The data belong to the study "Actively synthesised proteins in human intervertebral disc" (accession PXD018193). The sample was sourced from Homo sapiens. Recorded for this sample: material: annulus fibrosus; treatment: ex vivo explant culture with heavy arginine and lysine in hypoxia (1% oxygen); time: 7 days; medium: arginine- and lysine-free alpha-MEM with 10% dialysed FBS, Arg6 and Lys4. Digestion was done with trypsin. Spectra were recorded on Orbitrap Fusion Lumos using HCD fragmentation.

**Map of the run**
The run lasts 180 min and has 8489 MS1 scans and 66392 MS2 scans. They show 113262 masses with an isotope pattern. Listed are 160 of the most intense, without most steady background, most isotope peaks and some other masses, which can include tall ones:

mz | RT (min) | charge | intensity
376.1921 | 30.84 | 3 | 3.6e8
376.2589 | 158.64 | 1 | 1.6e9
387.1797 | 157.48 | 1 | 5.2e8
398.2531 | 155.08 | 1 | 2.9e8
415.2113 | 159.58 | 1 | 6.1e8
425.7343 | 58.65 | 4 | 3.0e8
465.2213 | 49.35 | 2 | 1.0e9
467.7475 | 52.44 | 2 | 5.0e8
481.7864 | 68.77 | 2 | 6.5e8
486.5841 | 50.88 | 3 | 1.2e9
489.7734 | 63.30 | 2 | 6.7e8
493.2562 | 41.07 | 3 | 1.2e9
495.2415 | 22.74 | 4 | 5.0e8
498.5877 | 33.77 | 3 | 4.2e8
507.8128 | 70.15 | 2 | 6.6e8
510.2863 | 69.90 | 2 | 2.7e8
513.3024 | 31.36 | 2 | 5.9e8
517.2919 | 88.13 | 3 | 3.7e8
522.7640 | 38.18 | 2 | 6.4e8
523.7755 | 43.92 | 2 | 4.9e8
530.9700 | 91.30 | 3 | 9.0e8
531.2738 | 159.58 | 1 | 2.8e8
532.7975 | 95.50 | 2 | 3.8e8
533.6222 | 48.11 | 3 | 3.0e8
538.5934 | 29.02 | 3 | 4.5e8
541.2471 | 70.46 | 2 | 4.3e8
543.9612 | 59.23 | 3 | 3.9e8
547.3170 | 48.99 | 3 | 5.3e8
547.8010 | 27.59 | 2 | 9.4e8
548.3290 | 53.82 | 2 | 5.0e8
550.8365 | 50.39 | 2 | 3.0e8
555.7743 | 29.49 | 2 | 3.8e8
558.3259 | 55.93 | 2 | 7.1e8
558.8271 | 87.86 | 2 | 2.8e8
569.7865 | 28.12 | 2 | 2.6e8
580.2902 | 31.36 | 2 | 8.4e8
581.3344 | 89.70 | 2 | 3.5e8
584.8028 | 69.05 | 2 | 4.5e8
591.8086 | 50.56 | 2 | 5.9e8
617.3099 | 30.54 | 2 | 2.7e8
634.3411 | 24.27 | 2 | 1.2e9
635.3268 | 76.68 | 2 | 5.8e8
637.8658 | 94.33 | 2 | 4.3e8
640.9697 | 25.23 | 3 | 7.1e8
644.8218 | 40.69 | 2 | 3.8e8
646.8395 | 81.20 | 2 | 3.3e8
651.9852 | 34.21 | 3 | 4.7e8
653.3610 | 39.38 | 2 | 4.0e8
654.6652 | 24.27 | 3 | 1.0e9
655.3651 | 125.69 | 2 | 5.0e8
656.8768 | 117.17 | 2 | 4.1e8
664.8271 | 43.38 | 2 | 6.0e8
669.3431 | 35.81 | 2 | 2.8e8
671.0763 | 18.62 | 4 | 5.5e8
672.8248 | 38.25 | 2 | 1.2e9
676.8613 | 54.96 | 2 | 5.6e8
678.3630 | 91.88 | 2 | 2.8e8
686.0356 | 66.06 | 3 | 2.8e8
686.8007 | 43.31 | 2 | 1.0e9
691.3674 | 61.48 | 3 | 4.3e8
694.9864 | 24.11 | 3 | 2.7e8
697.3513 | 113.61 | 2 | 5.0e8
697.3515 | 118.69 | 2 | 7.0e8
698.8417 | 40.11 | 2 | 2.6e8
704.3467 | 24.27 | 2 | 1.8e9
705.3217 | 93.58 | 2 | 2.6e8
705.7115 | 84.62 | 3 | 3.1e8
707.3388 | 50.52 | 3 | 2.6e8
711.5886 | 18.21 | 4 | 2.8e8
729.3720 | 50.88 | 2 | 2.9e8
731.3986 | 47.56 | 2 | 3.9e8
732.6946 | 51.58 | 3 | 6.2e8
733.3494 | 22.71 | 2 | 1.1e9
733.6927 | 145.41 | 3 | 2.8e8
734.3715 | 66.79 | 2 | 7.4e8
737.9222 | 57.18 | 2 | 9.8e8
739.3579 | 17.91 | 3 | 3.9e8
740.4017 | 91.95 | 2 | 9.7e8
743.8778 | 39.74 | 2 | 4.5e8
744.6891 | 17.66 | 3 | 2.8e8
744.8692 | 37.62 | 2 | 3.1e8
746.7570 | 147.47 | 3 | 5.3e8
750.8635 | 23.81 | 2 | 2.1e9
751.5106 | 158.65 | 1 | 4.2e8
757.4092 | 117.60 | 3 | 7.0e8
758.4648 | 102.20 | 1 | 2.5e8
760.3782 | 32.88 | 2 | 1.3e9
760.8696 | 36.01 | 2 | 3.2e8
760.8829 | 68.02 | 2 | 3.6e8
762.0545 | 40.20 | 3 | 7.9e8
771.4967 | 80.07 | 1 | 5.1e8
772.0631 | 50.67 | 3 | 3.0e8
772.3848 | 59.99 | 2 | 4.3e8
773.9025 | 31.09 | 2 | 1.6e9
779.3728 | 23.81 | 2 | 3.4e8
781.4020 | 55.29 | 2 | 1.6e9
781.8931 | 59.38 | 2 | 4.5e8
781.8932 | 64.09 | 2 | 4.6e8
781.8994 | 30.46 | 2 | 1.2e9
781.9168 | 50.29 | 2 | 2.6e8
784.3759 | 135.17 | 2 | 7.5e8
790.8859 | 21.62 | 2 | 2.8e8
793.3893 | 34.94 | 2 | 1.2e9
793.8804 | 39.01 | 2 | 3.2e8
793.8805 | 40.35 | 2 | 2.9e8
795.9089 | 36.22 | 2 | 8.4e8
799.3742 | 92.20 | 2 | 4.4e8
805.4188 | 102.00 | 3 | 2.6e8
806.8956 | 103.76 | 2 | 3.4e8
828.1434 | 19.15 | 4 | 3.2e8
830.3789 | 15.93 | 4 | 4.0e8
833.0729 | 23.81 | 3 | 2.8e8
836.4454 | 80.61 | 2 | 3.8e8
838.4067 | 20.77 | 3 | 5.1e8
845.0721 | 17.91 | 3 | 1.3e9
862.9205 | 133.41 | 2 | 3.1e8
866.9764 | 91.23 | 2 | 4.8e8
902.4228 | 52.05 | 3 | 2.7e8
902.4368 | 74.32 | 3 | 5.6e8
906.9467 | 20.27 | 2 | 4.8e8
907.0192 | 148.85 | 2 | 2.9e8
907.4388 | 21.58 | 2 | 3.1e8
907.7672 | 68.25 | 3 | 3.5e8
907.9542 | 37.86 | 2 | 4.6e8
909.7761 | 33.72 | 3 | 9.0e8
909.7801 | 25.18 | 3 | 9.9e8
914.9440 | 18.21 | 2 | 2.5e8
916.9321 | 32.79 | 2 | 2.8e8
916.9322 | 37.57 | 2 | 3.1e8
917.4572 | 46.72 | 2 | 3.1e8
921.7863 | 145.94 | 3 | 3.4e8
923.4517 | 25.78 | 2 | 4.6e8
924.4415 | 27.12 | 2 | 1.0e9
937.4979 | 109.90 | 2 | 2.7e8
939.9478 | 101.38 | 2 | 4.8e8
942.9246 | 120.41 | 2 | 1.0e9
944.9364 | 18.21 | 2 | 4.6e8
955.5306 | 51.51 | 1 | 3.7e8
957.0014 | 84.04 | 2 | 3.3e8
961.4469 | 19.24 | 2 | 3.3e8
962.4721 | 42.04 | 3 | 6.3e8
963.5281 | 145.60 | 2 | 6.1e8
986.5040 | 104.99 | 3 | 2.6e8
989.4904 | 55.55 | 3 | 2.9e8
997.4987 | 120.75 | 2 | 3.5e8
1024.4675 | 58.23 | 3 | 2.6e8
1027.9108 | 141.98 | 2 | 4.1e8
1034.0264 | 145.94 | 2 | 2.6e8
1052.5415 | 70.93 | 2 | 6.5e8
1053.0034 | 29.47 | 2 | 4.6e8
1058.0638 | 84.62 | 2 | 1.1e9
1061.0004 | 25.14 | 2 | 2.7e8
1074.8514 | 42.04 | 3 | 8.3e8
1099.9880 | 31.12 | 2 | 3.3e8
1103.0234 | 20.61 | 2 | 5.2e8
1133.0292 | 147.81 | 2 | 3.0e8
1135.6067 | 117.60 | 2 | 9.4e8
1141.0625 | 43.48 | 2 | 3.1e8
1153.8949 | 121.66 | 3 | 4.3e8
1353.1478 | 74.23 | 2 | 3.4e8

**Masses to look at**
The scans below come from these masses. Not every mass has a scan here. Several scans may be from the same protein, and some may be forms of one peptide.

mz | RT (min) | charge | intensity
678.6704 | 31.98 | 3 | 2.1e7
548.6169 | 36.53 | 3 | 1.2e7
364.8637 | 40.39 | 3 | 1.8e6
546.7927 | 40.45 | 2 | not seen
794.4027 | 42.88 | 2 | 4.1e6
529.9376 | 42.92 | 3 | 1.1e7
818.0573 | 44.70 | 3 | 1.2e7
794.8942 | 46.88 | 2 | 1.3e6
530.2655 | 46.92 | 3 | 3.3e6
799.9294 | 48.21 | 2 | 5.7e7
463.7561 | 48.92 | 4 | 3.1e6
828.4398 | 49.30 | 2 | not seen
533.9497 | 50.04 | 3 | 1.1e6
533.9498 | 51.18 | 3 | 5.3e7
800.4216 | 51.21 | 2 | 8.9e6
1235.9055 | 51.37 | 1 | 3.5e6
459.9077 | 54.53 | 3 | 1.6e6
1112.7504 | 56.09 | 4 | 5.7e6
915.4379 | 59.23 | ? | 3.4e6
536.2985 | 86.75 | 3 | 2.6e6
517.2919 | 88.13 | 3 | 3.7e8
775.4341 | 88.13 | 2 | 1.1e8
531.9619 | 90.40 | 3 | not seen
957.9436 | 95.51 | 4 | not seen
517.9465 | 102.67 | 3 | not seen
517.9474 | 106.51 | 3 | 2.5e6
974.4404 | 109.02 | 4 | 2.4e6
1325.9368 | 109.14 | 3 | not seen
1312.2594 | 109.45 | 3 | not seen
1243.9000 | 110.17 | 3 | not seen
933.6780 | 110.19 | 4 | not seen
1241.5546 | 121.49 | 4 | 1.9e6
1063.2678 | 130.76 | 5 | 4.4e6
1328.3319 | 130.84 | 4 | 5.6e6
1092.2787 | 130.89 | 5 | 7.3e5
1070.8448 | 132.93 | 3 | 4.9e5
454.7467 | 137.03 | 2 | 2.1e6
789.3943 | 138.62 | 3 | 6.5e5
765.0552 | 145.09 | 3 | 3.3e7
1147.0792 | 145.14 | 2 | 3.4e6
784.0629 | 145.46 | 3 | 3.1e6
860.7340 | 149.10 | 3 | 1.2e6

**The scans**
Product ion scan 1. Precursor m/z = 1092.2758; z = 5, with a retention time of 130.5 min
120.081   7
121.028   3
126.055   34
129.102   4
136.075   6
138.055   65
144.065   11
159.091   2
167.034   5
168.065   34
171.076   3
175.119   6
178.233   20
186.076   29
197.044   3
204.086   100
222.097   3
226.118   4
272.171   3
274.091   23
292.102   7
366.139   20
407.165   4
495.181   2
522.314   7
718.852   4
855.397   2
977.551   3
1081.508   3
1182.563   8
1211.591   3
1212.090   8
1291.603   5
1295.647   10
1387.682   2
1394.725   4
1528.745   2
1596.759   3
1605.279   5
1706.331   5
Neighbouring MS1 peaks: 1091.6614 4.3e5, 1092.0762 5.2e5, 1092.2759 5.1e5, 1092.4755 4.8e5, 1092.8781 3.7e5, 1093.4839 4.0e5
Assignments: none made
Proposed peptides: no peptide assigned

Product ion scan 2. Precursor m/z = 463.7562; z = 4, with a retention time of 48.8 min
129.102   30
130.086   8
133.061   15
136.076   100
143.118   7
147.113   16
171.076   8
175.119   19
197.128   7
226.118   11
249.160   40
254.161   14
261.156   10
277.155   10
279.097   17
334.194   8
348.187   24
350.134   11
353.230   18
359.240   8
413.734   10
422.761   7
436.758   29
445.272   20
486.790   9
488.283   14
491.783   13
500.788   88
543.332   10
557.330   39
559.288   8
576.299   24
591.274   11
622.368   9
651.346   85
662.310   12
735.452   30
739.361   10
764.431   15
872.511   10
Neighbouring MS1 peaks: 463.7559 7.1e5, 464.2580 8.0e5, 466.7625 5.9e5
Assignments: 136.076 [imm Y]; 500.788 [b9++]; 651.346 [y11++]; 249.160 [int LY-CO]; 557.330 [b10++]; 129.102 [y1-H2O]; 735.452 [b7]; 436.758 [b8++]; 348.187 [y3]; 576.299 [y5]; 353.230 [b3]; 147.113 [y1]; 254.161 [b2]; 491.783 [b9-H2O++]; 739.361 [y6]; 261.156 [y2]; 872.511 [b8]; 277.155 [int LY]; 622.368 [b6]; 130.086 [y1-NH3]; 334.194 [b9+++]; 559.288 [y9++]; 197.128 [int VP]
Proposed peptides:
* PRVPTAIHQLYLDSNK - 99%
Source protein: Prolargin (PRELP, P51888)

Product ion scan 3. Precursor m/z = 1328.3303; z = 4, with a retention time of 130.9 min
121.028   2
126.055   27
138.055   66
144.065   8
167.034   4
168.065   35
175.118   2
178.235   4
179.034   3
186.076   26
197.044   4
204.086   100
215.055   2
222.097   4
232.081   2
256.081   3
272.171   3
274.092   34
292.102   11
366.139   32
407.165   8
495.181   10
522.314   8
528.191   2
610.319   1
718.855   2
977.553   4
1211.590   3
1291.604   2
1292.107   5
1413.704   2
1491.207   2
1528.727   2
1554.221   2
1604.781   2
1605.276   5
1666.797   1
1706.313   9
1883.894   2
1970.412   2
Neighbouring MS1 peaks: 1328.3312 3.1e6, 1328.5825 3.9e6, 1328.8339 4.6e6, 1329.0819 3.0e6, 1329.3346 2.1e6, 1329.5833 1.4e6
Assignments: 204.086 [HexNAc]; 138.055 [HexNAc fragment]; 168.065 [HexNAc-2H2O]; 366.139 [HexHexNAc]; 186.076 [HexNAc-H2O]; 1706.313 [Y1++]; 144.065 [HexNAc fragment]; 522.314 [y4]; 1605.276 [Y0++ isotope]; 1292.107 [y22++ isotope]; 977.553 [y8]; 1211.590 [y21++]; 1413.704 [y12]; 1291.604 [y22++]; 1604.781 [Y0++]; 528.191 [Hex2HexNAc]; 175.118 [y1]; 1883.894 [y16]; 1528.727 [y13]; 1491.207 [y26++]; 610.319 [b6-NH3]
Proposed peptides:
* INGTQIC(+57.02)PNDLVAFHDFSSDLENVPHLR carrying about 2102 Da of N-glycan of unsettled composition - 90%
Source protein: Prolargin (PRELP, P51888)

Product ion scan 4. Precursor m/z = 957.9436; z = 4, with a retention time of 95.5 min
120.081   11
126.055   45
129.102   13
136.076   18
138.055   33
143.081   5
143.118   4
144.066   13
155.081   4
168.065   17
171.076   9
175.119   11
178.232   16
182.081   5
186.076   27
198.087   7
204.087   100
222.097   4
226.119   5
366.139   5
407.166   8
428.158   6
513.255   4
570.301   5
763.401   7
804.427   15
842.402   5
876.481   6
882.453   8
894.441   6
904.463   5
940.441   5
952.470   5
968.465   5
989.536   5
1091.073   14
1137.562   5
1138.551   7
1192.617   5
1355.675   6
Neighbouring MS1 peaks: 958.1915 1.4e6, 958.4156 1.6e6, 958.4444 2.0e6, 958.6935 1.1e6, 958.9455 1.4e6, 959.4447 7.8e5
Assignments: 204.087 [HexNAc]; 138.055 [HexNAc fragment]; 186.076 [HexNAc-H2O]; 168.065 [HexNAc-2H2O]; 1091.073 [Y1++]; 144.066 [HexNAc fragment]; 120.081 [imm F]; 175.119 [y1]; 763.401 [y6]; 876.481 [y7]; 989.536 [Y0++]; 366.139 [HexHexNAc]; 1192.617 [Y2++]; 513.255 [y4]
Proposed peptides:
* NSFNISNLLVLHLSHNR with an N-glycan of about 1851 Da, composition not settled - 90%
Source protein: Prolargin (PRELP, P51888)

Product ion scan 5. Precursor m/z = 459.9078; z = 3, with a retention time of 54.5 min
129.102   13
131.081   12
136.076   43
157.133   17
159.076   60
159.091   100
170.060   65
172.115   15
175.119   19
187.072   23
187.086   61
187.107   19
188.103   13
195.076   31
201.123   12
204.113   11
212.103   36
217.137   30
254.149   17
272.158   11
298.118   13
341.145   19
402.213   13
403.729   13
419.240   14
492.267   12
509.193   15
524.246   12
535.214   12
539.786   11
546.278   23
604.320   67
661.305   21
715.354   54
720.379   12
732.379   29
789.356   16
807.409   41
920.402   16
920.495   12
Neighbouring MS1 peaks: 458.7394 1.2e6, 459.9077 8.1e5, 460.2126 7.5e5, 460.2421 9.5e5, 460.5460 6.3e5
Assignments: 807.409 [y7]; 129.102 [y1-H2O]; 920.495 [y8]; 720.379 [y6]; 492.267 [y4]
Proposed peptides:
* GALSELSDLHAHK - 85%
* none of these - 15%
Source protein: Hemoglobin subunit alpha (HBA, P01966, Bos taurus) (or a close relative), a common contaminant

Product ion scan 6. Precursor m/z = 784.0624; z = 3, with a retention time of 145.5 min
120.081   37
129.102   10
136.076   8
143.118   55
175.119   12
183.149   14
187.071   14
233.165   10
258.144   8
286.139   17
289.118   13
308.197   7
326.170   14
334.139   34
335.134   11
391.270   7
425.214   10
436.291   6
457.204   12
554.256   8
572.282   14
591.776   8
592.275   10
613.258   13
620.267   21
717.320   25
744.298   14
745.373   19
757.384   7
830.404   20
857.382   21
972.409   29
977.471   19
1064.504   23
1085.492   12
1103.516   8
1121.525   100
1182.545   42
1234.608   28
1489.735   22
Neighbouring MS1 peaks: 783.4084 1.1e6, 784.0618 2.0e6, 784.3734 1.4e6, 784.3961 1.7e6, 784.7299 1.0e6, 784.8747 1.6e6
Assignments: 143.118 [a1]; 1182.545 [y9]; 120.081 [imm F]; 972.409 [y7]; 1489.735 [y12]; 857.382 [y6]; 620.267 [b5]; 745.373 [y12++]; 286.139 [b2]; 744.298 [y5]; 326.170 [int PLD]; 613.258 [y4]; 175.119 [y1]; 1085.492 [y8]; 457.204 [b4]; 335.134 [int GNY]; 592.275 [a5]; 258.144 [a2]; 136.076 [imm Y]; 591.776 [y9++]; 308.197 [int PPI]; 436.291 [int LKPP]
Proposed peptides:
* (+57.02)-LDGNYLKPPIPLDLMMC(+57.02)FR - 70%
* none of these - 30%
Source protein: Prolargin (PRELP, P51888), if the peptide is right

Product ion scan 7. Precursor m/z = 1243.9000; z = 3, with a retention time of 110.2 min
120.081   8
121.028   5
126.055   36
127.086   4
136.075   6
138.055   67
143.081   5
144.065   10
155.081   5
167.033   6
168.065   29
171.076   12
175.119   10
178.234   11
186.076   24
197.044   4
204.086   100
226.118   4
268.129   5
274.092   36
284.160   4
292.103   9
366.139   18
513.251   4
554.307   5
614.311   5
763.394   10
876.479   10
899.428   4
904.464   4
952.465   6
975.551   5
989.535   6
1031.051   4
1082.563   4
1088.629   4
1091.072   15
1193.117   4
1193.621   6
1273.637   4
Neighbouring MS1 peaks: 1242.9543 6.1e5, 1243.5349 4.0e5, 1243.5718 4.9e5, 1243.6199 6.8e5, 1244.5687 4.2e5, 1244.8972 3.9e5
Assignments: 204.086 [HexNAc]; 138.055 [HexNAc fragment]; 274.092 [NeuAc-H2O]; 168.065 [HexNAc-2H2O]; 186.076 [HexNAc-H2O]; 366.139 [HexHexNAc]; 1091.072 [Y1++]; 144.065 [HexNAc fragment]; 876.479 [y7]; 763.394 [y6]; 175.119 [y1]; 292.103 [NeuAc]; 120.081 [imm F]; 989.535 [Y0++]; 975.551 [y8]; 1273.637 [Y3++]; 513.251 [y4]; 1088.629 [y9]
Proposed peptides:
* NSFN(+1751.62)ISNLLVLHLSHNR - 90%
Source protein: Prolargin (PRELP, P51888)

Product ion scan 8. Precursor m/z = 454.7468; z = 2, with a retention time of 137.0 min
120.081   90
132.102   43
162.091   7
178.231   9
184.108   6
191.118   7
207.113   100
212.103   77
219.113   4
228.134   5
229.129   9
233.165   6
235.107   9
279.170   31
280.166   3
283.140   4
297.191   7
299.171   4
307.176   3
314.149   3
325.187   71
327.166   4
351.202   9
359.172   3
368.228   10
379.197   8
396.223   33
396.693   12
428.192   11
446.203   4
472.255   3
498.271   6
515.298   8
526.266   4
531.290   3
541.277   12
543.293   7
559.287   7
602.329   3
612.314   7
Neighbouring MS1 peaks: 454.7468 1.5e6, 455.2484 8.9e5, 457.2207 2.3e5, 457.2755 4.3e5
Assignments: 207.113 [a2]; 120.081 [imm F]; 212.103 [int PN]; 325.187 [int PNL]; 132.102 [y1]; 396.223 [int PNLA]; 279.170 [y2]; 541.277 [b5-H2O]; 428.192 [b4-H2O]; 235.107 [b2]; 559.287 [b5]; 543.293 [int PNLAF]; 191.118 [int AF-CO]; 612.314 [b6-H2O]; 184.108 [int PN-CO]; 228.134 [int NL]; 299.171 [int NLA]; 219.113 [int AF]; 446.203 [b4]; 472.255 [int FPNL]; 314.149 [b3-H2O]; 359.172 [int FPN]; 531.290 [a5]
Proposed peptides:
* SFPNLAFI - 99%
Source protein: Prolargin (PRELP, P51888)

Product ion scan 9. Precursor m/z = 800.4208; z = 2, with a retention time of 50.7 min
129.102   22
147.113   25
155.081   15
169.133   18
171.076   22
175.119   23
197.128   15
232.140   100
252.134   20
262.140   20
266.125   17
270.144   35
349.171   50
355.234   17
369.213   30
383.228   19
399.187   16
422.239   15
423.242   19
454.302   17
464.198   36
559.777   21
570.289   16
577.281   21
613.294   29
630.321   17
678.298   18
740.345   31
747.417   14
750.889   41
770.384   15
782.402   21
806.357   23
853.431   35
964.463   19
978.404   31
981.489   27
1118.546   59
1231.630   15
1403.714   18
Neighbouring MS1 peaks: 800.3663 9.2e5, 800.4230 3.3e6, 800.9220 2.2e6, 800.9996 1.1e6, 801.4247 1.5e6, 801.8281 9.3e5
Assignments: 1118.546 [y9]; 349.171 [y3]; 750.889 [y13++]; 464.198 [y4]; 853.431 [y7]; 270.144 [int PTA]; 740.345 [y6]; 369.213 [b4]; 981.489 [y8]; 147.113 [y1]; 129.102 [y1-H2O]; 577.281 [y5]; 559.777 [y9++]; 252.134 [int PTA-H2O]; 262.140 [y2]; 383.228 [int PTAI]; 964.463 [y8-NH3]; 1403.714 [y12]; 169.133 [a2]; 266.125 [int HQ]; 197.128 [b2]; 422.239 [b8-NH3++]; 1231.630 [y10]; 747.417 [b7]
Proposed peptides:
* VPTAIHQLYLDSN(+0.98)K - 99%
Source protein: Prolargin (PRELP, P51888)

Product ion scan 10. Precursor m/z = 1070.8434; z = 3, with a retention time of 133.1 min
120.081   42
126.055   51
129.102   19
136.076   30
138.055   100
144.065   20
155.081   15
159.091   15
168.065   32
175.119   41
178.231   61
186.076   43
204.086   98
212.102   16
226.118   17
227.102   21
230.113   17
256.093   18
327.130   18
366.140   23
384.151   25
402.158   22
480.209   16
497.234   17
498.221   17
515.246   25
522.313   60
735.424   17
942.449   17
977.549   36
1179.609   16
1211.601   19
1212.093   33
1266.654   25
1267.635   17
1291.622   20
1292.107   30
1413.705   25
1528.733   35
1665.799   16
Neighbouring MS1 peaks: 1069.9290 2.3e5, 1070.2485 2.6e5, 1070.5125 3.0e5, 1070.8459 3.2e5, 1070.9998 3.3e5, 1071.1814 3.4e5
Assignments: 522.313 [y4]; 120.081 [imm F]; 175.119 [y1]; 977.549 [y8]; 1528.733 [y13]; 1212.093 [y21++]; 1292.107 [y22++]; 515.246 [b5]; 1266.654 [y11]; 1413.705 [y12]; 402.158 [int N(+0.98)GTQ]; 497.234 [b5-H2O]; 942.449 [y16++]; 735.424 [y6]; 498.221 [b5-NH3]; 1665.799 [y14]; 1179.609 [y10]
Proposed peptides:
* IN(+0.98)GTQIC(+57.02)PN(+0.98)DLVAFHDFSSDLENVPHLR - 85%
* none of these - 15%
Source protein: Prolargin (PRELP, P51888)

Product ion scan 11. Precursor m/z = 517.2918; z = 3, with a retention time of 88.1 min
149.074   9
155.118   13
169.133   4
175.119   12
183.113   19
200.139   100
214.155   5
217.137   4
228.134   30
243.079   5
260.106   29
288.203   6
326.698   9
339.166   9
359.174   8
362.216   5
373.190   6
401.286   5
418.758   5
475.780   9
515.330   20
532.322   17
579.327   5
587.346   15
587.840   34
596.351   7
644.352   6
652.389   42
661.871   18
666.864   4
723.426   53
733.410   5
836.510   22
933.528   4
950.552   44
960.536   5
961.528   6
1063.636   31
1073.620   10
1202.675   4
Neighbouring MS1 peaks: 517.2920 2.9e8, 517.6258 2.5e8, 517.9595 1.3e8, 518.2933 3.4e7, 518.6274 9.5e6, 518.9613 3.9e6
Assignments: 200.139 [a2]; 723.426 [y6]; 950.552 [y8]; 652.389 [y5]; 587.840 [y10-NH3++]; 1063.636 [y9]; 228.134 [b2]; 260.106 [int MQ]; 836.510 [y7]; 515.330 [y4]; 661.871 [y11++]; 532.322 [y9++]; 175.119 [y1]; 475.780 [y8++]; 326.698 [y5++]; 359.174 [b3]; 596.351 [y10++]; 373.190 [int LMQ]; 288.203 [y2]; 418.758 [y7++]; 401.286 [y3]; 362.216 [y6++]; 933.528 [y8-NH3]
Proposed peptides:
* NLMQLNLAHNILR - 99%
Source protein: Prolargin (PRELP, P51888)

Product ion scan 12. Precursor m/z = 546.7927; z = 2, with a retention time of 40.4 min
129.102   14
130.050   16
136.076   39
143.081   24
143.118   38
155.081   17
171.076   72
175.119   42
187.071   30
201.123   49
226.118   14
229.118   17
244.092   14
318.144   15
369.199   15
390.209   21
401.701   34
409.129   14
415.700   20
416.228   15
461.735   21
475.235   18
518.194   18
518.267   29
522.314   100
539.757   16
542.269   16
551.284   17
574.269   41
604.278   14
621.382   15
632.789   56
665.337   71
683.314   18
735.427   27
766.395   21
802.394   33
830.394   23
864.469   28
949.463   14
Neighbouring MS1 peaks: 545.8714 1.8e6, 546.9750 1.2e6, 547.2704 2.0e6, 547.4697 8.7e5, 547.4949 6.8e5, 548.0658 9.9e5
Relative to scan 10, this peptide measures about 2117.94 Da lighter. The peaks in common include that scan's y1, y4 and y6.
Assignments: 522.314 [y4]; 201.123 [a2]; 175.119 [y1]; 864.469 [y7]; 735.427 [y6]; 229.118 [b2]; 621.382 [y5]
Proposed peptides:
* DLENVPHLR - 99%
Source protein: Prolargin (PRELP, P51888)

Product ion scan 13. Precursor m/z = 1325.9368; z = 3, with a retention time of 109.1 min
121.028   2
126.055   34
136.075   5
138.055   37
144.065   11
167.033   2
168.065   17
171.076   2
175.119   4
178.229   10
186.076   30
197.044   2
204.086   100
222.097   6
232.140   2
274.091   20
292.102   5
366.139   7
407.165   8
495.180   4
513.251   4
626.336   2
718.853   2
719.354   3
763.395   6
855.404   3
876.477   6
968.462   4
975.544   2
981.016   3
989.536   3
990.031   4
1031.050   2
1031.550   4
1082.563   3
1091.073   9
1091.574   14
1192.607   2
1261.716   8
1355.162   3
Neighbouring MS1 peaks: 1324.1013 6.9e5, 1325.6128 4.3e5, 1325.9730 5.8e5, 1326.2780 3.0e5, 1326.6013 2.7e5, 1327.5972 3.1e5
Assignments: 204.086 [HexNAc]; 138.055 [HexNAc fragment]; 186.076 [HexNAc-H2O]; 274.091 [NeuAc-H2O]; 168.065 [HexNAc-2H2O]; 1091.574 [Y1++ isotope]; 144.065 [HexNAc fragment]; 1091.073 [Y1++]; 366.139 [HexHexNAc]; 876.477 [y7]; 763.395 [y6]; 292.102 [NeuAc]; 990.031 [Y0++ isotope]; 513.251 [y4]; 175.119 [y1]; 989.536 [Y0++]; 975.544 [y8]; 1192.607 [Y2++]; 626.336 [y5]
Proposed peptides:
* NSFN(+1995.73)ISNLLVLHLSHNR picked at isotope +2 - 90%
Source protein: Prolargin (PRELP, P51888)

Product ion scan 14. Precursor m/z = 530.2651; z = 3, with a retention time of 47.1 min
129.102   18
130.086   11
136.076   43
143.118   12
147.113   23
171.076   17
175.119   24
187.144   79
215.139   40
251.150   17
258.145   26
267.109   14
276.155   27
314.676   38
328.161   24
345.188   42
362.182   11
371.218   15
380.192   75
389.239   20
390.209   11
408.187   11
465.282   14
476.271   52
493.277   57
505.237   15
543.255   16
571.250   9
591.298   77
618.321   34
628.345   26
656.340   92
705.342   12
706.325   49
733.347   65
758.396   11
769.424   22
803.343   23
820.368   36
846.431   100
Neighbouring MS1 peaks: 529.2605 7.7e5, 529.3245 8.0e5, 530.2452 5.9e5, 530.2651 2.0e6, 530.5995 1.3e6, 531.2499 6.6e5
Assignments: 656.340 [b5]; 591.298 [y5]; 380.192 [b3]; 493.277 [b4]; 476.271 [y4]; 706.325 [y6]; 136.076 [imm Y]; 215.139 [a2]; 820.368 [y7]; 276.155 [y2]; 628.345 [a5]; 258.145 [y2-H2O]; 147.113 [y1]; 803.343 [y7-NH3]; 769.424 [b6]; 389.239 [y3]; 129.102 [y1-H2O]; 251.150 [int HL]; 543.255 [int EHLY]; 267.109 [int EH]; 465.282 [a4]; 362.182 [b3-H2O]; 130.086 [y1-NH3]
Proposed peptides:
* LEHLYLNN(+0.98)N(+0.98)SIEK - 85%
* LEHLYLN(+0.98)NN(+0.98)SIEK - 15%
Too few site-determining ions to place the modification firmly.
Source protein: Prolargin (PRELP, P51888)

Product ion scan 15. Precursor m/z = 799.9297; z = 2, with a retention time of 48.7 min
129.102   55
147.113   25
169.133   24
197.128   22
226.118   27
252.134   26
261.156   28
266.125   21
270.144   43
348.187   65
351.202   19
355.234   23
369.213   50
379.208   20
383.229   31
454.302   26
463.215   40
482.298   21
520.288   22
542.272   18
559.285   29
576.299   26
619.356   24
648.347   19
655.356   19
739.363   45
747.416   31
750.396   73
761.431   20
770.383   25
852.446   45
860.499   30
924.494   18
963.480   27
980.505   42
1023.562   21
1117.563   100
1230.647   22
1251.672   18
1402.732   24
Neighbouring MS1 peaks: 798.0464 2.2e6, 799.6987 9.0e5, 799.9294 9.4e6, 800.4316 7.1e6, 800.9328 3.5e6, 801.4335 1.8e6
Compared with scan 9, the neutral mass is about 0.98 Da lighter. The peaks in common include that scan's b2, b4, b7 and y1. Shifted by that mass: scan 9's y2 to 261.156, y3 to 348.187, y4 to 463.215, y5 to 576.299, y6 to 739.363.
Assignments: 1117.563 [y9]; 750.396 [y13++]; 348.187 [y3]; 129.102 [y1-H2O]; 369.213 [b4]; 852.446 [y7]; 739.363 [y6]; 270.144 [int PTA]; 980.505 [y8]; 463.215 [y4]; 383.229 [int PTAI]; 747.416 [b7]; 860.499 [b8]; 559.285 [y9++]; 261.156 [y2]; 963.480 [y8-NH3]; 576.299 [y5]; 454.302 [a5]; 252.134 [int PTA-H2O]; 147.113 [y1]; 619.356 [b6]; 1402.732 [y12]; 169.133 [a2]; 520.288 [int PTAIH]; 1230.647 [y10]; 197.128 [b2]; 266.125 [int HQ]; 1023.562 [b9]; 482.298 [b5]; 379.208 [int IHQ]; 648.347 [int PTAIHQ]; 351.202 [b4-H2O]; 1251.672 [b11]; 542.272 [int HQLY]
Proposed peptides:
* VPTAIHQLYLDSNK - 99%
Source protein: Prolargin (PRELP, P51888)

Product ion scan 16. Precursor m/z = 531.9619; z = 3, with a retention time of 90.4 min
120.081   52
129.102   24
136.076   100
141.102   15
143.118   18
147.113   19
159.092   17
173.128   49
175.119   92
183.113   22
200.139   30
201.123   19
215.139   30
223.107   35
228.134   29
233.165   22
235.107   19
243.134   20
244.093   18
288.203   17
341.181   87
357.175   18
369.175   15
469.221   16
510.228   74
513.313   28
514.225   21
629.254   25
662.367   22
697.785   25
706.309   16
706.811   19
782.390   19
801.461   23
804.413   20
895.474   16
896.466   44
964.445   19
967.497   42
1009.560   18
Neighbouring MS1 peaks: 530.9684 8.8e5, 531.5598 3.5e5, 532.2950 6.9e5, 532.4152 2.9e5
Assignments: none made
Proposed peptides: no reliable match

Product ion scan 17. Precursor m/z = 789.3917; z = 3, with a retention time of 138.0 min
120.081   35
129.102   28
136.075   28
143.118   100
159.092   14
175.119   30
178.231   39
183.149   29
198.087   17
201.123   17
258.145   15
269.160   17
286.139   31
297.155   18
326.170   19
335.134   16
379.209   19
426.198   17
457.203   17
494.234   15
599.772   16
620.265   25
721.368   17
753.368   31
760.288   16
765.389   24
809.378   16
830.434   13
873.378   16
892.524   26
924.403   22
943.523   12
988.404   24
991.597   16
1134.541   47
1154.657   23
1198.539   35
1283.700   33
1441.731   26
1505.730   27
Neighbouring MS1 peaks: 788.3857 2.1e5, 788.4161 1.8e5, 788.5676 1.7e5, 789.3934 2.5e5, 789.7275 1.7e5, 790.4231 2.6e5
Assignments: 143.118 [a1]; 1134.541 [y9-CH4SO]; 120.081 [imm F]; 1198.539 [y9]; 286.139 [b2]; 753.368 [y12++]; 175.119 [y1]; 136.075 [imm Y]; 1505.730 [y12]; 1441.731 [y12-CH4SO]; 620.265 [b5]; 988.404 [y7]; 924.403 [y7-CH4SO]; 326.170 [int PLD]; 721.368 [y12-CH4SO++]; 457.203 [b4]; 809.378 [y6-CH4SO]; 599.772 [y9++]; 760.288 [y5]; 335.134 [int GNY]; 873.378 [y6]; 258.145 [a2]
Proposed peptides:
* (+57.02)-LDGNYLKPPIPLDLMM(+15.99)C(+57.02)FR - 45%
* (+57.02)-LDGNYLKPPIPLDLM(+15.99)MC(+57.02)FR - 25%
* none of these - 30%
Too few site-determining ions to place the modification firmly.
Source protein: Prolargin (PRELP, P51888), if the peptide is right

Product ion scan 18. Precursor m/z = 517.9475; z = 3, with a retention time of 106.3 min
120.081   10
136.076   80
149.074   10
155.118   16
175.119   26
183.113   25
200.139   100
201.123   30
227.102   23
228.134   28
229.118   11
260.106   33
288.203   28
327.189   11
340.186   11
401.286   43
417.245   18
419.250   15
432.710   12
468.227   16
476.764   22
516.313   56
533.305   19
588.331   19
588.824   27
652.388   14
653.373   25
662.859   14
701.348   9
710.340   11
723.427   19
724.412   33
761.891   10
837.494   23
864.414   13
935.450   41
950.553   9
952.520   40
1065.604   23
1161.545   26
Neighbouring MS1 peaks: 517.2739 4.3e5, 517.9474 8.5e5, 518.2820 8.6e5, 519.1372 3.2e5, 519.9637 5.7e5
Relative to scan 11, the neutral mass is about 1.97 Da heavier. Shared peaks include that scan's b2, y1, y2 and y3. Moved by the same mass, divided by the ion's charge: scan 11's y8 to 952.520, y8++ to 476.764, y9 to 1065.604, y9++ to 533.305, y11++ to 662.859.
Assignments: 200.139 [a2]; 516.313 [y4]; 401.286 [y3]; 952.520 [y8]; 260.106 [int MQ]; 724.412 [y6]; 201.123 [int LN(+0.98)-CO]; 228.134 [b2]; 288.203 [y2]; 588.824 [y10-NH3++]; 175.119 [y1]; 653.373 [y5]; 1065.604 [y9]; 837.494 [y7]; 476.764 [y8++]; 533.305 [y9++]; 419.250 [y7++]; 662.859 [y11++]; 229.118 [int LN(+0.98)]; 327.189 [y5++]
Proposed peptides:
* NLMQLN(+0.98)LAHN(+0.98)ILR - 99%
Source protein: Prolargin (PRELP, P51888)

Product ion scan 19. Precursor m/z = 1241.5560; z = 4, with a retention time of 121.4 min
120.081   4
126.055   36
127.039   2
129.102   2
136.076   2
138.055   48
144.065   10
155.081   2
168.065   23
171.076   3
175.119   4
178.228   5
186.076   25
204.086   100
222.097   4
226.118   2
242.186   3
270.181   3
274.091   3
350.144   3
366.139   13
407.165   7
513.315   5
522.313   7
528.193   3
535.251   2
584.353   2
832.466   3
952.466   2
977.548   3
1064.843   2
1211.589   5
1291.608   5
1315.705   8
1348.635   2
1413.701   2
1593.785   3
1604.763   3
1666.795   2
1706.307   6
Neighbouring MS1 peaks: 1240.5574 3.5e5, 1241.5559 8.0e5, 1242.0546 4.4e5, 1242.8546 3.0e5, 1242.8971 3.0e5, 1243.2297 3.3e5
Assignments: 204.086 [HexNAc]; 138.055 [HexNAc fragment]; 186.076 [HexNAc-H2O]; 168.065 [HexNAc-2H2O]; 366.139 [HexHexNAc]; 144.065 [HexNAc fragment]; 522.313 [y4]; 1706.307 [Y1++]; 1291.608 [y22++]; 1211.589 [y21++]; 175.119 [y1]; 120.081 [imm F]; 1604.763 [Y0++]; 528.193 [Hex2HexNAc]; 977.548 [y8]; 1413.701 [y12]
Proposed peptides:
* INGTQIC(+57.02)PNDLVAFHDFSSDLENVPHLR carrying about 1753 Da of N-glycan of unsettled composition, taking the precursor as the M+2 isotope peak - 90%
Source protein: Prolargin (PRELP, P51888)

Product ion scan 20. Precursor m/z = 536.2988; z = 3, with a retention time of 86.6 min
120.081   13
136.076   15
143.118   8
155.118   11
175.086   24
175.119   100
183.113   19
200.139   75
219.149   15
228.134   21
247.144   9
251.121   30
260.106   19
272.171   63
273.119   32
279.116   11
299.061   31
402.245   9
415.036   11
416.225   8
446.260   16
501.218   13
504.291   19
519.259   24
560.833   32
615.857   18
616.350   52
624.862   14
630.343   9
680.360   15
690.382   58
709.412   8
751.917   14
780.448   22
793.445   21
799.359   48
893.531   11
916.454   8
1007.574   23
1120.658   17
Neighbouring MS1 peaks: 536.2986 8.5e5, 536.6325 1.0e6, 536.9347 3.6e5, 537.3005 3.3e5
Compared with scan 11, the neutral mass is about 57.02 Da heavier. Recurring here: that scan's b2 and y1. Shifted by that mass, divided by the ion's charge: that scan's y5 to 709.412, y6 to 780.448, y7 to 893.531, y8 to 1007.574, y8++ to 504.291.
Assignments: 175.119 [y1]; 200.139 [a2]; 690.382 [y11++]; 616.350 [y10-NH3++]; 560.833 [y9++]; 1007.574 [y8]; 780.448 [y6]; 228.134 [b2]; 260.106 [int MQ]; 504.291 [y8++]; 1120.658 [y9]; 624.862 [y10++]; 893.531 [y7]; 709.412 [y5]
Proposed peptides:
* NLMQLNLAH(+57.02)NILR - 70%
* none of these - 30%
Source protein: Prolargin (PRELP, P51888), if the peptide is right

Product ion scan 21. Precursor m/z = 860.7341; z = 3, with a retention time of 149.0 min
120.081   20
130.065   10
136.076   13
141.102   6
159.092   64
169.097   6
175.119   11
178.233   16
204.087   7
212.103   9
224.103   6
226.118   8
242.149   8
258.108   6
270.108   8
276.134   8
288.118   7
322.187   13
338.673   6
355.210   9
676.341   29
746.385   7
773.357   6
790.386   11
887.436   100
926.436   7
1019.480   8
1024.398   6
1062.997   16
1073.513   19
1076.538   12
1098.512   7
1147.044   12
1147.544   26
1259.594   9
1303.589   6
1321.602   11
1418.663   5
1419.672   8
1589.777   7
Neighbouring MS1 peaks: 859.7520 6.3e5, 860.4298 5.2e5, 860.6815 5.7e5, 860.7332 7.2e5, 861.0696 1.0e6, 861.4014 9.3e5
Assignments: none made
Proposed peptides: unknown

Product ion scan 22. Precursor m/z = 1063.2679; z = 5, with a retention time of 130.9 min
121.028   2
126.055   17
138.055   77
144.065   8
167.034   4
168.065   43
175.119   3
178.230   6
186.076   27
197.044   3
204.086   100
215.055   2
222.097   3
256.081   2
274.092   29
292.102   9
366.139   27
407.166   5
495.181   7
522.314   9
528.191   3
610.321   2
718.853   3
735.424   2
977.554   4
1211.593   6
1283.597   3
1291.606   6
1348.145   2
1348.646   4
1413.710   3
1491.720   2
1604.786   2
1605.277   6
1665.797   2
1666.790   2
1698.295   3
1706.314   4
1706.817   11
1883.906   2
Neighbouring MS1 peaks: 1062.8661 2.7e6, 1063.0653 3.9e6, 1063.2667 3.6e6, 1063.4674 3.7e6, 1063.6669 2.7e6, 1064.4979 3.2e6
Assignments: 204.086 [HexNAc]; 138.055 [HexNAc fragment]; 168.065 [HexNAc-2H2O]; 366.139 [HexHexNAc]; 186.076 [HexNAc-H2O]; 1706.817 [Y1++ isotope]; 522.314 [y4]; 144.065 [HexNAc fragment]; 1211.593 [y21++]; 1291.606 [y22++]; 1605.277 [Y0++ isotope]; 1706.314 [Y1++]; 977.554 [y8]; 1348.646 [y23++ isotope]; 1413.710 [y12]; 175.119 [y1]; 528.191 [Hex2HexNAc]; 1604.786 [Y0++]; 1666.790 [y14 isotope]; 735.424 [y6]; 1665.797 [y14]; 1348.145 [y23++]; 1883.906 [y16]; 610.321 [b6-NH3]
Proposed peptides:
* INGTQIC(+57.02)PNDLVAFHDFSSDLENVPHLR carrying about 2102 Da of N-glycan of unsettled composition, taking the precursor as the M+2 isotope peak - 90%
Source protein: Prolargin (PRELP, P51888)

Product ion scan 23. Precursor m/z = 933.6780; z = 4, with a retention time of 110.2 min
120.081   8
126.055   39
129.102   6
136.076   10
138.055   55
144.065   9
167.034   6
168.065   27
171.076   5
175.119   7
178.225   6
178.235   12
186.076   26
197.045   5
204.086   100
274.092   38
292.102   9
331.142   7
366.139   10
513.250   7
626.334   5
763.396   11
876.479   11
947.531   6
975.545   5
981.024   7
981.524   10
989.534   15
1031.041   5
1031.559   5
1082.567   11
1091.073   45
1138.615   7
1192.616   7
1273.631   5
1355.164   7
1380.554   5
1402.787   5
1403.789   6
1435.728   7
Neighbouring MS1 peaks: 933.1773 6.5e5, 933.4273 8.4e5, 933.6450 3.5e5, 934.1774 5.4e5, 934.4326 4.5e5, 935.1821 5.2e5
Assignments: 204.086 [HexNAc]; 138.055 [HexNAc fragment]; 1091.073 [Y1++]; 274.092 [NeuAc-H2O]; 168.065 [HexNAc-2H2O]; 186.076 [HexNAc-H2O]; 989.534 [Y0++]; 763.396 [y6]; 876.479 [y7]; 366.139 [HexHexNAc]; 144.065 [HexNAc fragment]; 292.102 [NeuAc]; 120.081 [imm F]; 175.119 [y1]; 331.142 [b3-H2O]; 513.250 [y4]; 1192.616 [Y2++]; 1403.789 [y12 isotope]; 1273.631 [Y3++]; 975.545 [y8]; 1402.787 [y12]; 626.334 [y5]
Proposed peptides:
* NSFN(+1751.62)ISNLLVLHLSHNR picked at isotope +2 - 90%
Source protein: Prolargin (PRELP, P51888)

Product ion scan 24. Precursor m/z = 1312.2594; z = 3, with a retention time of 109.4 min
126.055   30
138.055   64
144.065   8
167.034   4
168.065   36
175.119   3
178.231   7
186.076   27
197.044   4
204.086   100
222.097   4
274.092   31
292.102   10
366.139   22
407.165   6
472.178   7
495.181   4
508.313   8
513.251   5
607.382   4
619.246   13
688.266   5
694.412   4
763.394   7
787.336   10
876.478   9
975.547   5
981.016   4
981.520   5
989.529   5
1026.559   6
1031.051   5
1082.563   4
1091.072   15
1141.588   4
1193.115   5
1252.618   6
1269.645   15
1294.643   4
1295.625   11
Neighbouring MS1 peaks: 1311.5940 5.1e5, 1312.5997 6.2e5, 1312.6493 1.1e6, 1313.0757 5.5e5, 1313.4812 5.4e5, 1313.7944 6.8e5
Assignments: 204.086 [HexNAc]; 138.055 [HexNAc fragment]; 168.065 [HexNAc-2H2O]; 274.092 [NeuAc-H2O]; 186.076 [HexNAc-H2O]; 366.139 [HexHexNAc]; 1091.072 [Y1++]; 292.102 [NeuAc]; 876.478 [y7]; 144.065 [HexNAc fragment]; 763.394 [y6]; 989.529 [Y0++]; 975.547 [y8]; 513.251 [y4]; 175.119 [y1]
Proposed peptides:
* NSFN(+1954.70)ISNLLVLHLSHNR picked at isotope +2 - 90%
Source protein: Prolargin (PRELP, P51888)

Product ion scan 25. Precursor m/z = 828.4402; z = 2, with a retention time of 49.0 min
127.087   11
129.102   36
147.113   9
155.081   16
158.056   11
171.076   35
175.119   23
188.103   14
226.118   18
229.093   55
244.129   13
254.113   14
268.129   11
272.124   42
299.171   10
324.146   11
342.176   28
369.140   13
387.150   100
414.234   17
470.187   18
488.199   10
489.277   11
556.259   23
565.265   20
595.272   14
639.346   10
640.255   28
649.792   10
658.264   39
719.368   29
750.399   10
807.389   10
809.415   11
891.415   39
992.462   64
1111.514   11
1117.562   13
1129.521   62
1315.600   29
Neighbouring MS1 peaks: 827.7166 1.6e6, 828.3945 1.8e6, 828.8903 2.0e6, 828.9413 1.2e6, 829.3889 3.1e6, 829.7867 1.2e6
Assignments: 129.102 [a1]; 1117.562 [y9]; 244.129 [y2-NH3]; 750.399 [y13++]; 147.113 [y1]
Proposed peptides:
* (+57.02)-VPTAIHQLYLDSNK - 40%
* none of these - 60%
Source protein: Prolargin (PRELP, P51888), if the peptide is right

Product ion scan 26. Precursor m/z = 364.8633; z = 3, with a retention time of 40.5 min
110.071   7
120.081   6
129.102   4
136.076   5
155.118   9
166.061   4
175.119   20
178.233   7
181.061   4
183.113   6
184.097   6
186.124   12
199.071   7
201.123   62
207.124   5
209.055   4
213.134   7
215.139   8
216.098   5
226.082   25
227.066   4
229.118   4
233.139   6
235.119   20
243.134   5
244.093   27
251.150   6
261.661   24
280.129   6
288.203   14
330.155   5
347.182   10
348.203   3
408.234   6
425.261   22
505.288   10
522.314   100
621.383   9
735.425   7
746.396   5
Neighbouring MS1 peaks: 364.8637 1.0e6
Same neutral mass as scan 12, at another charge and at about the same time. The peaks in common include scan 12's b2, y1, y4, y5 and y6.
Assignments: 522.314 [y4]; 201.123 [a2]; 244.093 [int EN]; 226.082 [int EN-H2O]; 261.661 [y4++]; 425.261 [y3]; 175.119 [y1]; 235.119 [int PH]; 288.203 [y2]; 505.288 [y4-NH3]; 621.383 [y5]; 215.139 [int LE-CO]; 735.425 [y6]; 213.134 [y3++]; 110.071 [imm H]; 251.150 [int HL]; 408.234 [y3-NH3]; 216.098 [int EN-CO]; 207.124 [int PH-CO]; 243.134 [int LE]; 229.118 [b2]; 348.203 [int PHL]
Proposed peptides:
* DLENVPHLR - 99%
Source protein: Prolargin (PRELP, P51888)

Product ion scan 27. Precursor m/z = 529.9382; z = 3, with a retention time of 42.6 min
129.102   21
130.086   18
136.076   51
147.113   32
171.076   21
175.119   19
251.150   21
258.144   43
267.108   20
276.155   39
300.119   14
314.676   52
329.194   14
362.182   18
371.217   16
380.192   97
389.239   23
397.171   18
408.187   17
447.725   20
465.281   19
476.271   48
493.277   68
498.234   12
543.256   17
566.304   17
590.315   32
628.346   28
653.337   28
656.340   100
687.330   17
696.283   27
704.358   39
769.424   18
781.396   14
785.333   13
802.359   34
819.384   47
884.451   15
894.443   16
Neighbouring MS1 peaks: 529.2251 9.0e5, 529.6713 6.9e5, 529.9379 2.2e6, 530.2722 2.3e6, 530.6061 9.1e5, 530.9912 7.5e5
Compared with scan 14, the neutral mass is about 0.98 Da lighter. Shared peaks include scan 14's b3, b4, b5, b6, y1, y2, y3 and y4. Shifted by that mass: scan 14's y5 to 590.315, y7 to 819.384.
Assignments: 656.340 [b5]; 380.192 [b3]; 493.277 [b4]; 136.076 [imm Y]; 476.271 [y4]; 819.384 [y7]; 258.144 [y2-H2O]; 704.358 [y6]; 276.155 [y2]; 802.359 [y7-NH3]; 590.315 [y5]; 147.113 [y1]; 628.346 [a5]; 389.239 [y3]; 129.102 [y1-H2O]; 251.150 [int HL]; 267.108 [int EH]; 465.281 [a4]; 130.086 [y1-NH3]; 769.424 [b6]; 362.182 [b3-H2O]; 543.256 [int EHLY]; 687.330 [y6-NH3]; 884.451 [b7]
Proposed peptides:
* LEHLYLN(+0.98)NNSIEK - 99%
Source protein: Prolargin (PRELP, P51888)

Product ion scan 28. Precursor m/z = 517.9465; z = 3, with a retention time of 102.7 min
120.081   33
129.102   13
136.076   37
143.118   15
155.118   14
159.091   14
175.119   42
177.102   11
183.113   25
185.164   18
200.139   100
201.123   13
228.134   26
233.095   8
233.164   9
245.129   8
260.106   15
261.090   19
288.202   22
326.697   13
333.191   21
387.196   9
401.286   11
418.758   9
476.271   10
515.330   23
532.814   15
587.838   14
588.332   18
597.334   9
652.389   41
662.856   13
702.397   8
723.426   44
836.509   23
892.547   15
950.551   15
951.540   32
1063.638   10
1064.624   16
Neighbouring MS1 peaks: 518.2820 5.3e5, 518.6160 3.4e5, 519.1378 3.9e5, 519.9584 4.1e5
Same precursor as scan 18, but 4 min earlier. A modification may sit on another residue here, which would move the fragments between the two sites. Recurring here: that scan's b2, y1, y2, y3 and y11++.
Assignments: 200.139 [a2]; 723.426 [y6]; 175.119 [y1]; 652.389 [y5]; 951.540 [y8]; 228.134 [b2]; 836.509 [y7]; 515.330 [y4]; 288.202 [y2]; 261.090 [int MQ(+0.98)]; 1064.624 [y9]; 532.814 [y9++]; 326.697 [y5++]; 662.856 [y11++]; 401.286 [y3]; 476.271 [y8++]; 418.758 [y7++]; 597.334 [y10++]; 233.095 [int MQ(+0.98)-CO]
Proposed peptides:
* NLMQ(+0.98)LN(+0.98)LAHNILR - 99%
Source protein: Prolargin (PRELP, P51888)

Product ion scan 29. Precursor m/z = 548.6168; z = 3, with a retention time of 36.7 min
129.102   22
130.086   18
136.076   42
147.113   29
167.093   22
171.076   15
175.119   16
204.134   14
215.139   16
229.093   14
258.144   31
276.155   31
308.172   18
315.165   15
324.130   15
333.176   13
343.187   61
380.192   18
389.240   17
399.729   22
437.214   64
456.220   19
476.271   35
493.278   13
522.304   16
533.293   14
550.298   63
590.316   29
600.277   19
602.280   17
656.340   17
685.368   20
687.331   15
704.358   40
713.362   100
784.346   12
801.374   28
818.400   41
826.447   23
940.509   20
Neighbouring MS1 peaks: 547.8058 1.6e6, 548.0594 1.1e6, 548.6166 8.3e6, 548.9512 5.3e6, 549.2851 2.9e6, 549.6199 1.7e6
Compared with scan 14, this peptide measures about 55.06 Da heavier. Shared peaks include scan 14's y1, y2, y3 and y4.
Assignments: 713.362 [b5]; 437.214 [b3]; 550.298 [b4]; 136.076 [imm Y]; 818.400 [y7]; 704.358 [y6]; 476.271 [y4]; 276.155 [y2]; 258.144 [y2-H2O]; 147.113 [y1]; 590.316 [y5]; 801.374 [y7-NH3]; 826.447 [b6]; 129.102 [y1-H2O]; 685.368 [a5]; 456.220 [int LNNN]; 380.192 [int EHL]; 130.086 [y1-NH3]; 389.240 [y3]; 522.304 [a4]; 315.165 [int NSI]; 687.331 [y6-NH3]; 229.093 [int NN]
Proposed peptides:
* (+57.02)-LEHLYLNNNSIEK - 60%
* LEH(+57.02)LYLNNNSIEK - 10%
* none of these - 30%
Too few site-determining ions to place the modification firmly.
Source protein: Prolargin (PRELP, P51888), if the peptide is right

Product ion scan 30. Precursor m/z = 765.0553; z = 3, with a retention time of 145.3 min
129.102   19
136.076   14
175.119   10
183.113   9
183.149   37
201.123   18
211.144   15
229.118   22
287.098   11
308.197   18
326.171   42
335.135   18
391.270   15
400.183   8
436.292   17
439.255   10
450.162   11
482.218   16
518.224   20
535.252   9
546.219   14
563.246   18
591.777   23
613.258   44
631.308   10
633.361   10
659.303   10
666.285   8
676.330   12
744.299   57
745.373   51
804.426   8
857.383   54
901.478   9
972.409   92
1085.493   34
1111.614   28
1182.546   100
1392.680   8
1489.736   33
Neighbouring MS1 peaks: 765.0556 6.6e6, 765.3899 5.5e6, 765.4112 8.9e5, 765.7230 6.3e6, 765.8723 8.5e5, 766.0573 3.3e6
Assignments: 1182.546 [y9]; 972.409 [y7]; 744.299 [y5]; 857.383 [y6]; 745.373 [y12++]; 613.258 [y4]; 326.171 [int PLD]; 183.149 [int PI-CO]; 1085.493 [y8]; 1489.736 [y12]; 1111.614 [b10]; 591.777 [y9++]; 229.118 [b2]; 563.246 [b5]; 335.135 [int GNY]; 308.197 [int PPI]; 201.123 [a2]; 436.292 [int LKPP]; 482.218 [y3]; 211.144 [int PI]; 546.219 [b5-NH3]; 136.076 [imm Y]; 676.330 [b6]; 450.162 [int DGNY]; 287.098 [int DGN]; 659.303 [b6-NH3]; 439.255 [int IPLD]; 633.361 [int PPIPLD]; 175.119 [y1]; 535.252 [a5]; 901.478 [b8]; 804.426 [b7]; 1392.680 [y11]; 400.183 [b4]
Proposed peptides:
* LDGNYLKPPIPLDLMMC(+57.02)FR - 99%
Source protein: Prolargin (PRELP, P51888)

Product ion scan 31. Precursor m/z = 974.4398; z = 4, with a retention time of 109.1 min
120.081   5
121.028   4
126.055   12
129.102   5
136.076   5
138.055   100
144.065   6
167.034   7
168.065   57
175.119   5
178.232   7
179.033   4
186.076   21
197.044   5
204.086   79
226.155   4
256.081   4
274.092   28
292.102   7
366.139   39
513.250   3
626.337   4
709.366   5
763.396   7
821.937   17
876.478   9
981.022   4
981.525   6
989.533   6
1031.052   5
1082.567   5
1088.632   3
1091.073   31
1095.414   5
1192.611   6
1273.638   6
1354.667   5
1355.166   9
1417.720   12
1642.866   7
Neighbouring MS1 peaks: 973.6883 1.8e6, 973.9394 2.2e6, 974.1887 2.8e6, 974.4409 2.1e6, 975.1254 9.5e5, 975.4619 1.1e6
Assignments: 138.055 [HexNAc fragment]; 204.086 [HexNAc]; 168.065 [HexNAc-2H2O]; 366.139 [HexHexNAc]; 1091.073 [Y1++]; 186.076 [HexNAc-H2O]; 1355.166 [Y4++ isotope]; 876.478 [y7]; 763.396 [y6]; 1192.611 [Y2++]; 144.065 [HexNAc fragment]; 1273.638 [Y3++]; 989.533 [Y0++]; 175.119 [y1]; 120.081 [imm F]; 1354.667 [Y4++]; 626.337 [y5]; 1088.632 [y9]; 513.250 [y4]
Proposed peptides:
* NSFNISNLLVLHLSHNR plus an N-glycan near 1915 Da; its composition is open, taking the precursor as the M+2 isotope peak - 90%
Source protein: Prolargin (PRELP, P51888)

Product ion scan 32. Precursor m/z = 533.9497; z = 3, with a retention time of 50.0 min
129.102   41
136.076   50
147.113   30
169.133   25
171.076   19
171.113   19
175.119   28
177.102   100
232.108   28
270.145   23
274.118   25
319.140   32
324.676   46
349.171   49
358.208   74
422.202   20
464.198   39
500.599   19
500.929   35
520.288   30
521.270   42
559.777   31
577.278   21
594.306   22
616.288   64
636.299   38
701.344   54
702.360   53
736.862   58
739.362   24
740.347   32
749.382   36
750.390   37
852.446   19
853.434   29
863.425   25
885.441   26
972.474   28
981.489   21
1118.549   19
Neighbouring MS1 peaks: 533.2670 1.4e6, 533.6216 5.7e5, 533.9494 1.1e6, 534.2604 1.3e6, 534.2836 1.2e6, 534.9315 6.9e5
The same neutral mass as scan 9, in a different charge state. The peaks in common include scan 9's y3, y4, y5, y6, y7, y8, y9 and y9++.
Assignments: 702.360 [y12++]; 136.076 [imm Y]; 349.171 [y3]; 129.102 [y1-H2O]; 464.198 [y4]; 500.929 [y13+++]; 740.347 [y6]; 559.777 [y9++]; 520.288 [int PTAIH]; 147.113 [y1]; 853.434 [y7]; 169.133 [a2]; 270.145 [int PTA]; 577.278 [y5]; 981.489 [y8]; 1118.549 [y9]
Proposed peptides:
* VPTAIHQLYLDSN(+0.98)K - 98%
Source protein: Prolargin (PRELP, P51888)

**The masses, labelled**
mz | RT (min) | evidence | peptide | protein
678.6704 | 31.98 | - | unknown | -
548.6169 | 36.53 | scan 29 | (+57.02)-LEHLYLNNNSIEK (uncertain) | PRELP, if the peptide is right
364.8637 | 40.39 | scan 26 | DLENVPHLR | PRELP
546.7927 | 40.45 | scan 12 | DLENVPHLR | PRELP
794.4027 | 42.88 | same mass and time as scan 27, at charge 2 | LEHLYLN(+0.98)NNSIEK | PRELP
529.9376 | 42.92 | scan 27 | LEHLYLN(+0.98)NNSIEK | PRELP
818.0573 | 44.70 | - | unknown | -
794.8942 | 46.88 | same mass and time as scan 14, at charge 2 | LEHLYLNN(+0.98)N(+0.98)SIEK (site uncertain) | PRELP
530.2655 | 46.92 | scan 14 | LEHLYLNN(+0.98)N(+0.98)SIEK (site uncertain) | PRELP
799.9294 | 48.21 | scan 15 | VPTAIHQLYLDSNK | PRELP
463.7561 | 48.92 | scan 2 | PRVPTAIHQLYLDSNK | PRELP
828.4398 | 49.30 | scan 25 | (+57.02)-VPTAIHQLYLDSNK (only a guess) | PRELP, if the peptide is right
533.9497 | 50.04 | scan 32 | VPTAIHQLYLDSN(+0.98)K | PRELP
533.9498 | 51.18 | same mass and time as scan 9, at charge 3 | VPTAIHQLYLDSN(+0.98)K | PRELP
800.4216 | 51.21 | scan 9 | VPTAIHQLYLDSN(+0.98)K | PRELP
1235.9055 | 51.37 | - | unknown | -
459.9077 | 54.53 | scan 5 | GALSELSDLHAHK | HBA of Bos taurus (or a close relative), a contaminant
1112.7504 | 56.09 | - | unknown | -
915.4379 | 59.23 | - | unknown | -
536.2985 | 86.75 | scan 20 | NLMQLNLAH(+57.02)NILR (uncertain) | PRELP, if the peptide is right
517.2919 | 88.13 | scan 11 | NLMQLNLAHNILR | PRELP
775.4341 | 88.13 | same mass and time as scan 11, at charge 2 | NLMQLNLAHNILR | PRELP
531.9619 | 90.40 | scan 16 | unknown | -
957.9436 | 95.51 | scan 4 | NSFNISNLLVLHLSHNR carrying about 1851 Da of N-glycan of unsettled composition | PRELP
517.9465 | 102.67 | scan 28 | NLMQ(+0.98)LN(+0.98)LAHNILR | PRELP
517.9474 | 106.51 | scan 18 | NLMQLN(+0.98)LAHN(+0.98)ILR | PRELP
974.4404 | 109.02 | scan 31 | NSFNISNLLVLHLSHNR carrying about 1915 Da of N-glycan of unsettled composition, taking the precursor as the M+2 isotope peak | PRELP
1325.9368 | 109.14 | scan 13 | NSFN(+1995.73)ISNLLVLHLSHNR picked at isotope +2 | PRELP
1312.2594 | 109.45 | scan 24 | NSFN(+1954.70)ISNLLVLHLSHNR picked at isotope +2 | PRELP
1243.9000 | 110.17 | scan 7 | NSFN(+1751.62)ISNLLVLHLSHNR | PRELP
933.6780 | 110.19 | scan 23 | NSFN(+1751.62)ISNLLVLHLSHNR picked at isotope +2 | PRELP
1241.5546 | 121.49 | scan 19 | INGTQIC(+57.02)PNDLVAFHDFSSDLENVPHLR carrying about 1753 Da of N-glycan of unsettled composition, taking the precursor as the M+2 isotope peak | PRELP
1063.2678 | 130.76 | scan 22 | INGTQIC(+57.02)PNDLVAFHDFSSDLENVPHLR with an N-glycan of about 2102 Da, composition not settled, taking the precursor as the M+2 isotope peak | PRELP
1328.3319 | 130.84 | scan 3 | INGTQIC(+57.02)PNDLVAFHDFSSDLENVPHLR, glycosylated (about 2102 Da of glycan, composition uncertain) | PRELP
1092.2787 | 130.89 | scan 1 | unknown | -
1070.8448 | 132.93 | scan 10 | IN(+0.98)GTQIC(+57.02)PN(+0.98)DLVAFHDFSSDLENVPHLR | PRELP
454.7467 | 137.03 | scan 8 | SFPNLAFI | PRELP
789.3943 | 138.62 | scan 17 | (+57.02)-LDGNYLKPPIPLDLMM(+15.99)C(+57.02)FR (only a guess) | PRELP, if the peptide is right
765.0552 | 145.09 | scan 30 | LDGNYLKPPIPLDLMMC(+57.02)FR | PRELP
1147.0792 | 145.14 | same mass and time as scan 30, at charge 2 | LDGNYLKPPIPLDLMMC(+57.02)FR | PRELP
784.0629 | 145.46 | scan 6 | (+57.02)-LDGNYLKPPIPLDLMMC(+57.02)FR (uncertain) | PRELP, if the peptide is right
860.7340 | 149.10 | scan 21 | unknown | -

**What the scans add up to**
- Scans 2, 3, 4, 7, 8, 9, 10, 11, 12, 13, 14, 15, 18, 19, 22, 23, 24, 26, 27, 28, 30, 31 and 32: 9 peptides of Prolargin (PRELP, P51888). These scans cover residues 222-234, 238-253, 264-271, 286-302, 313-353 and 357-375 of its 382 residues. Scans 6, 17, 20, 25 and 29 may belong here too.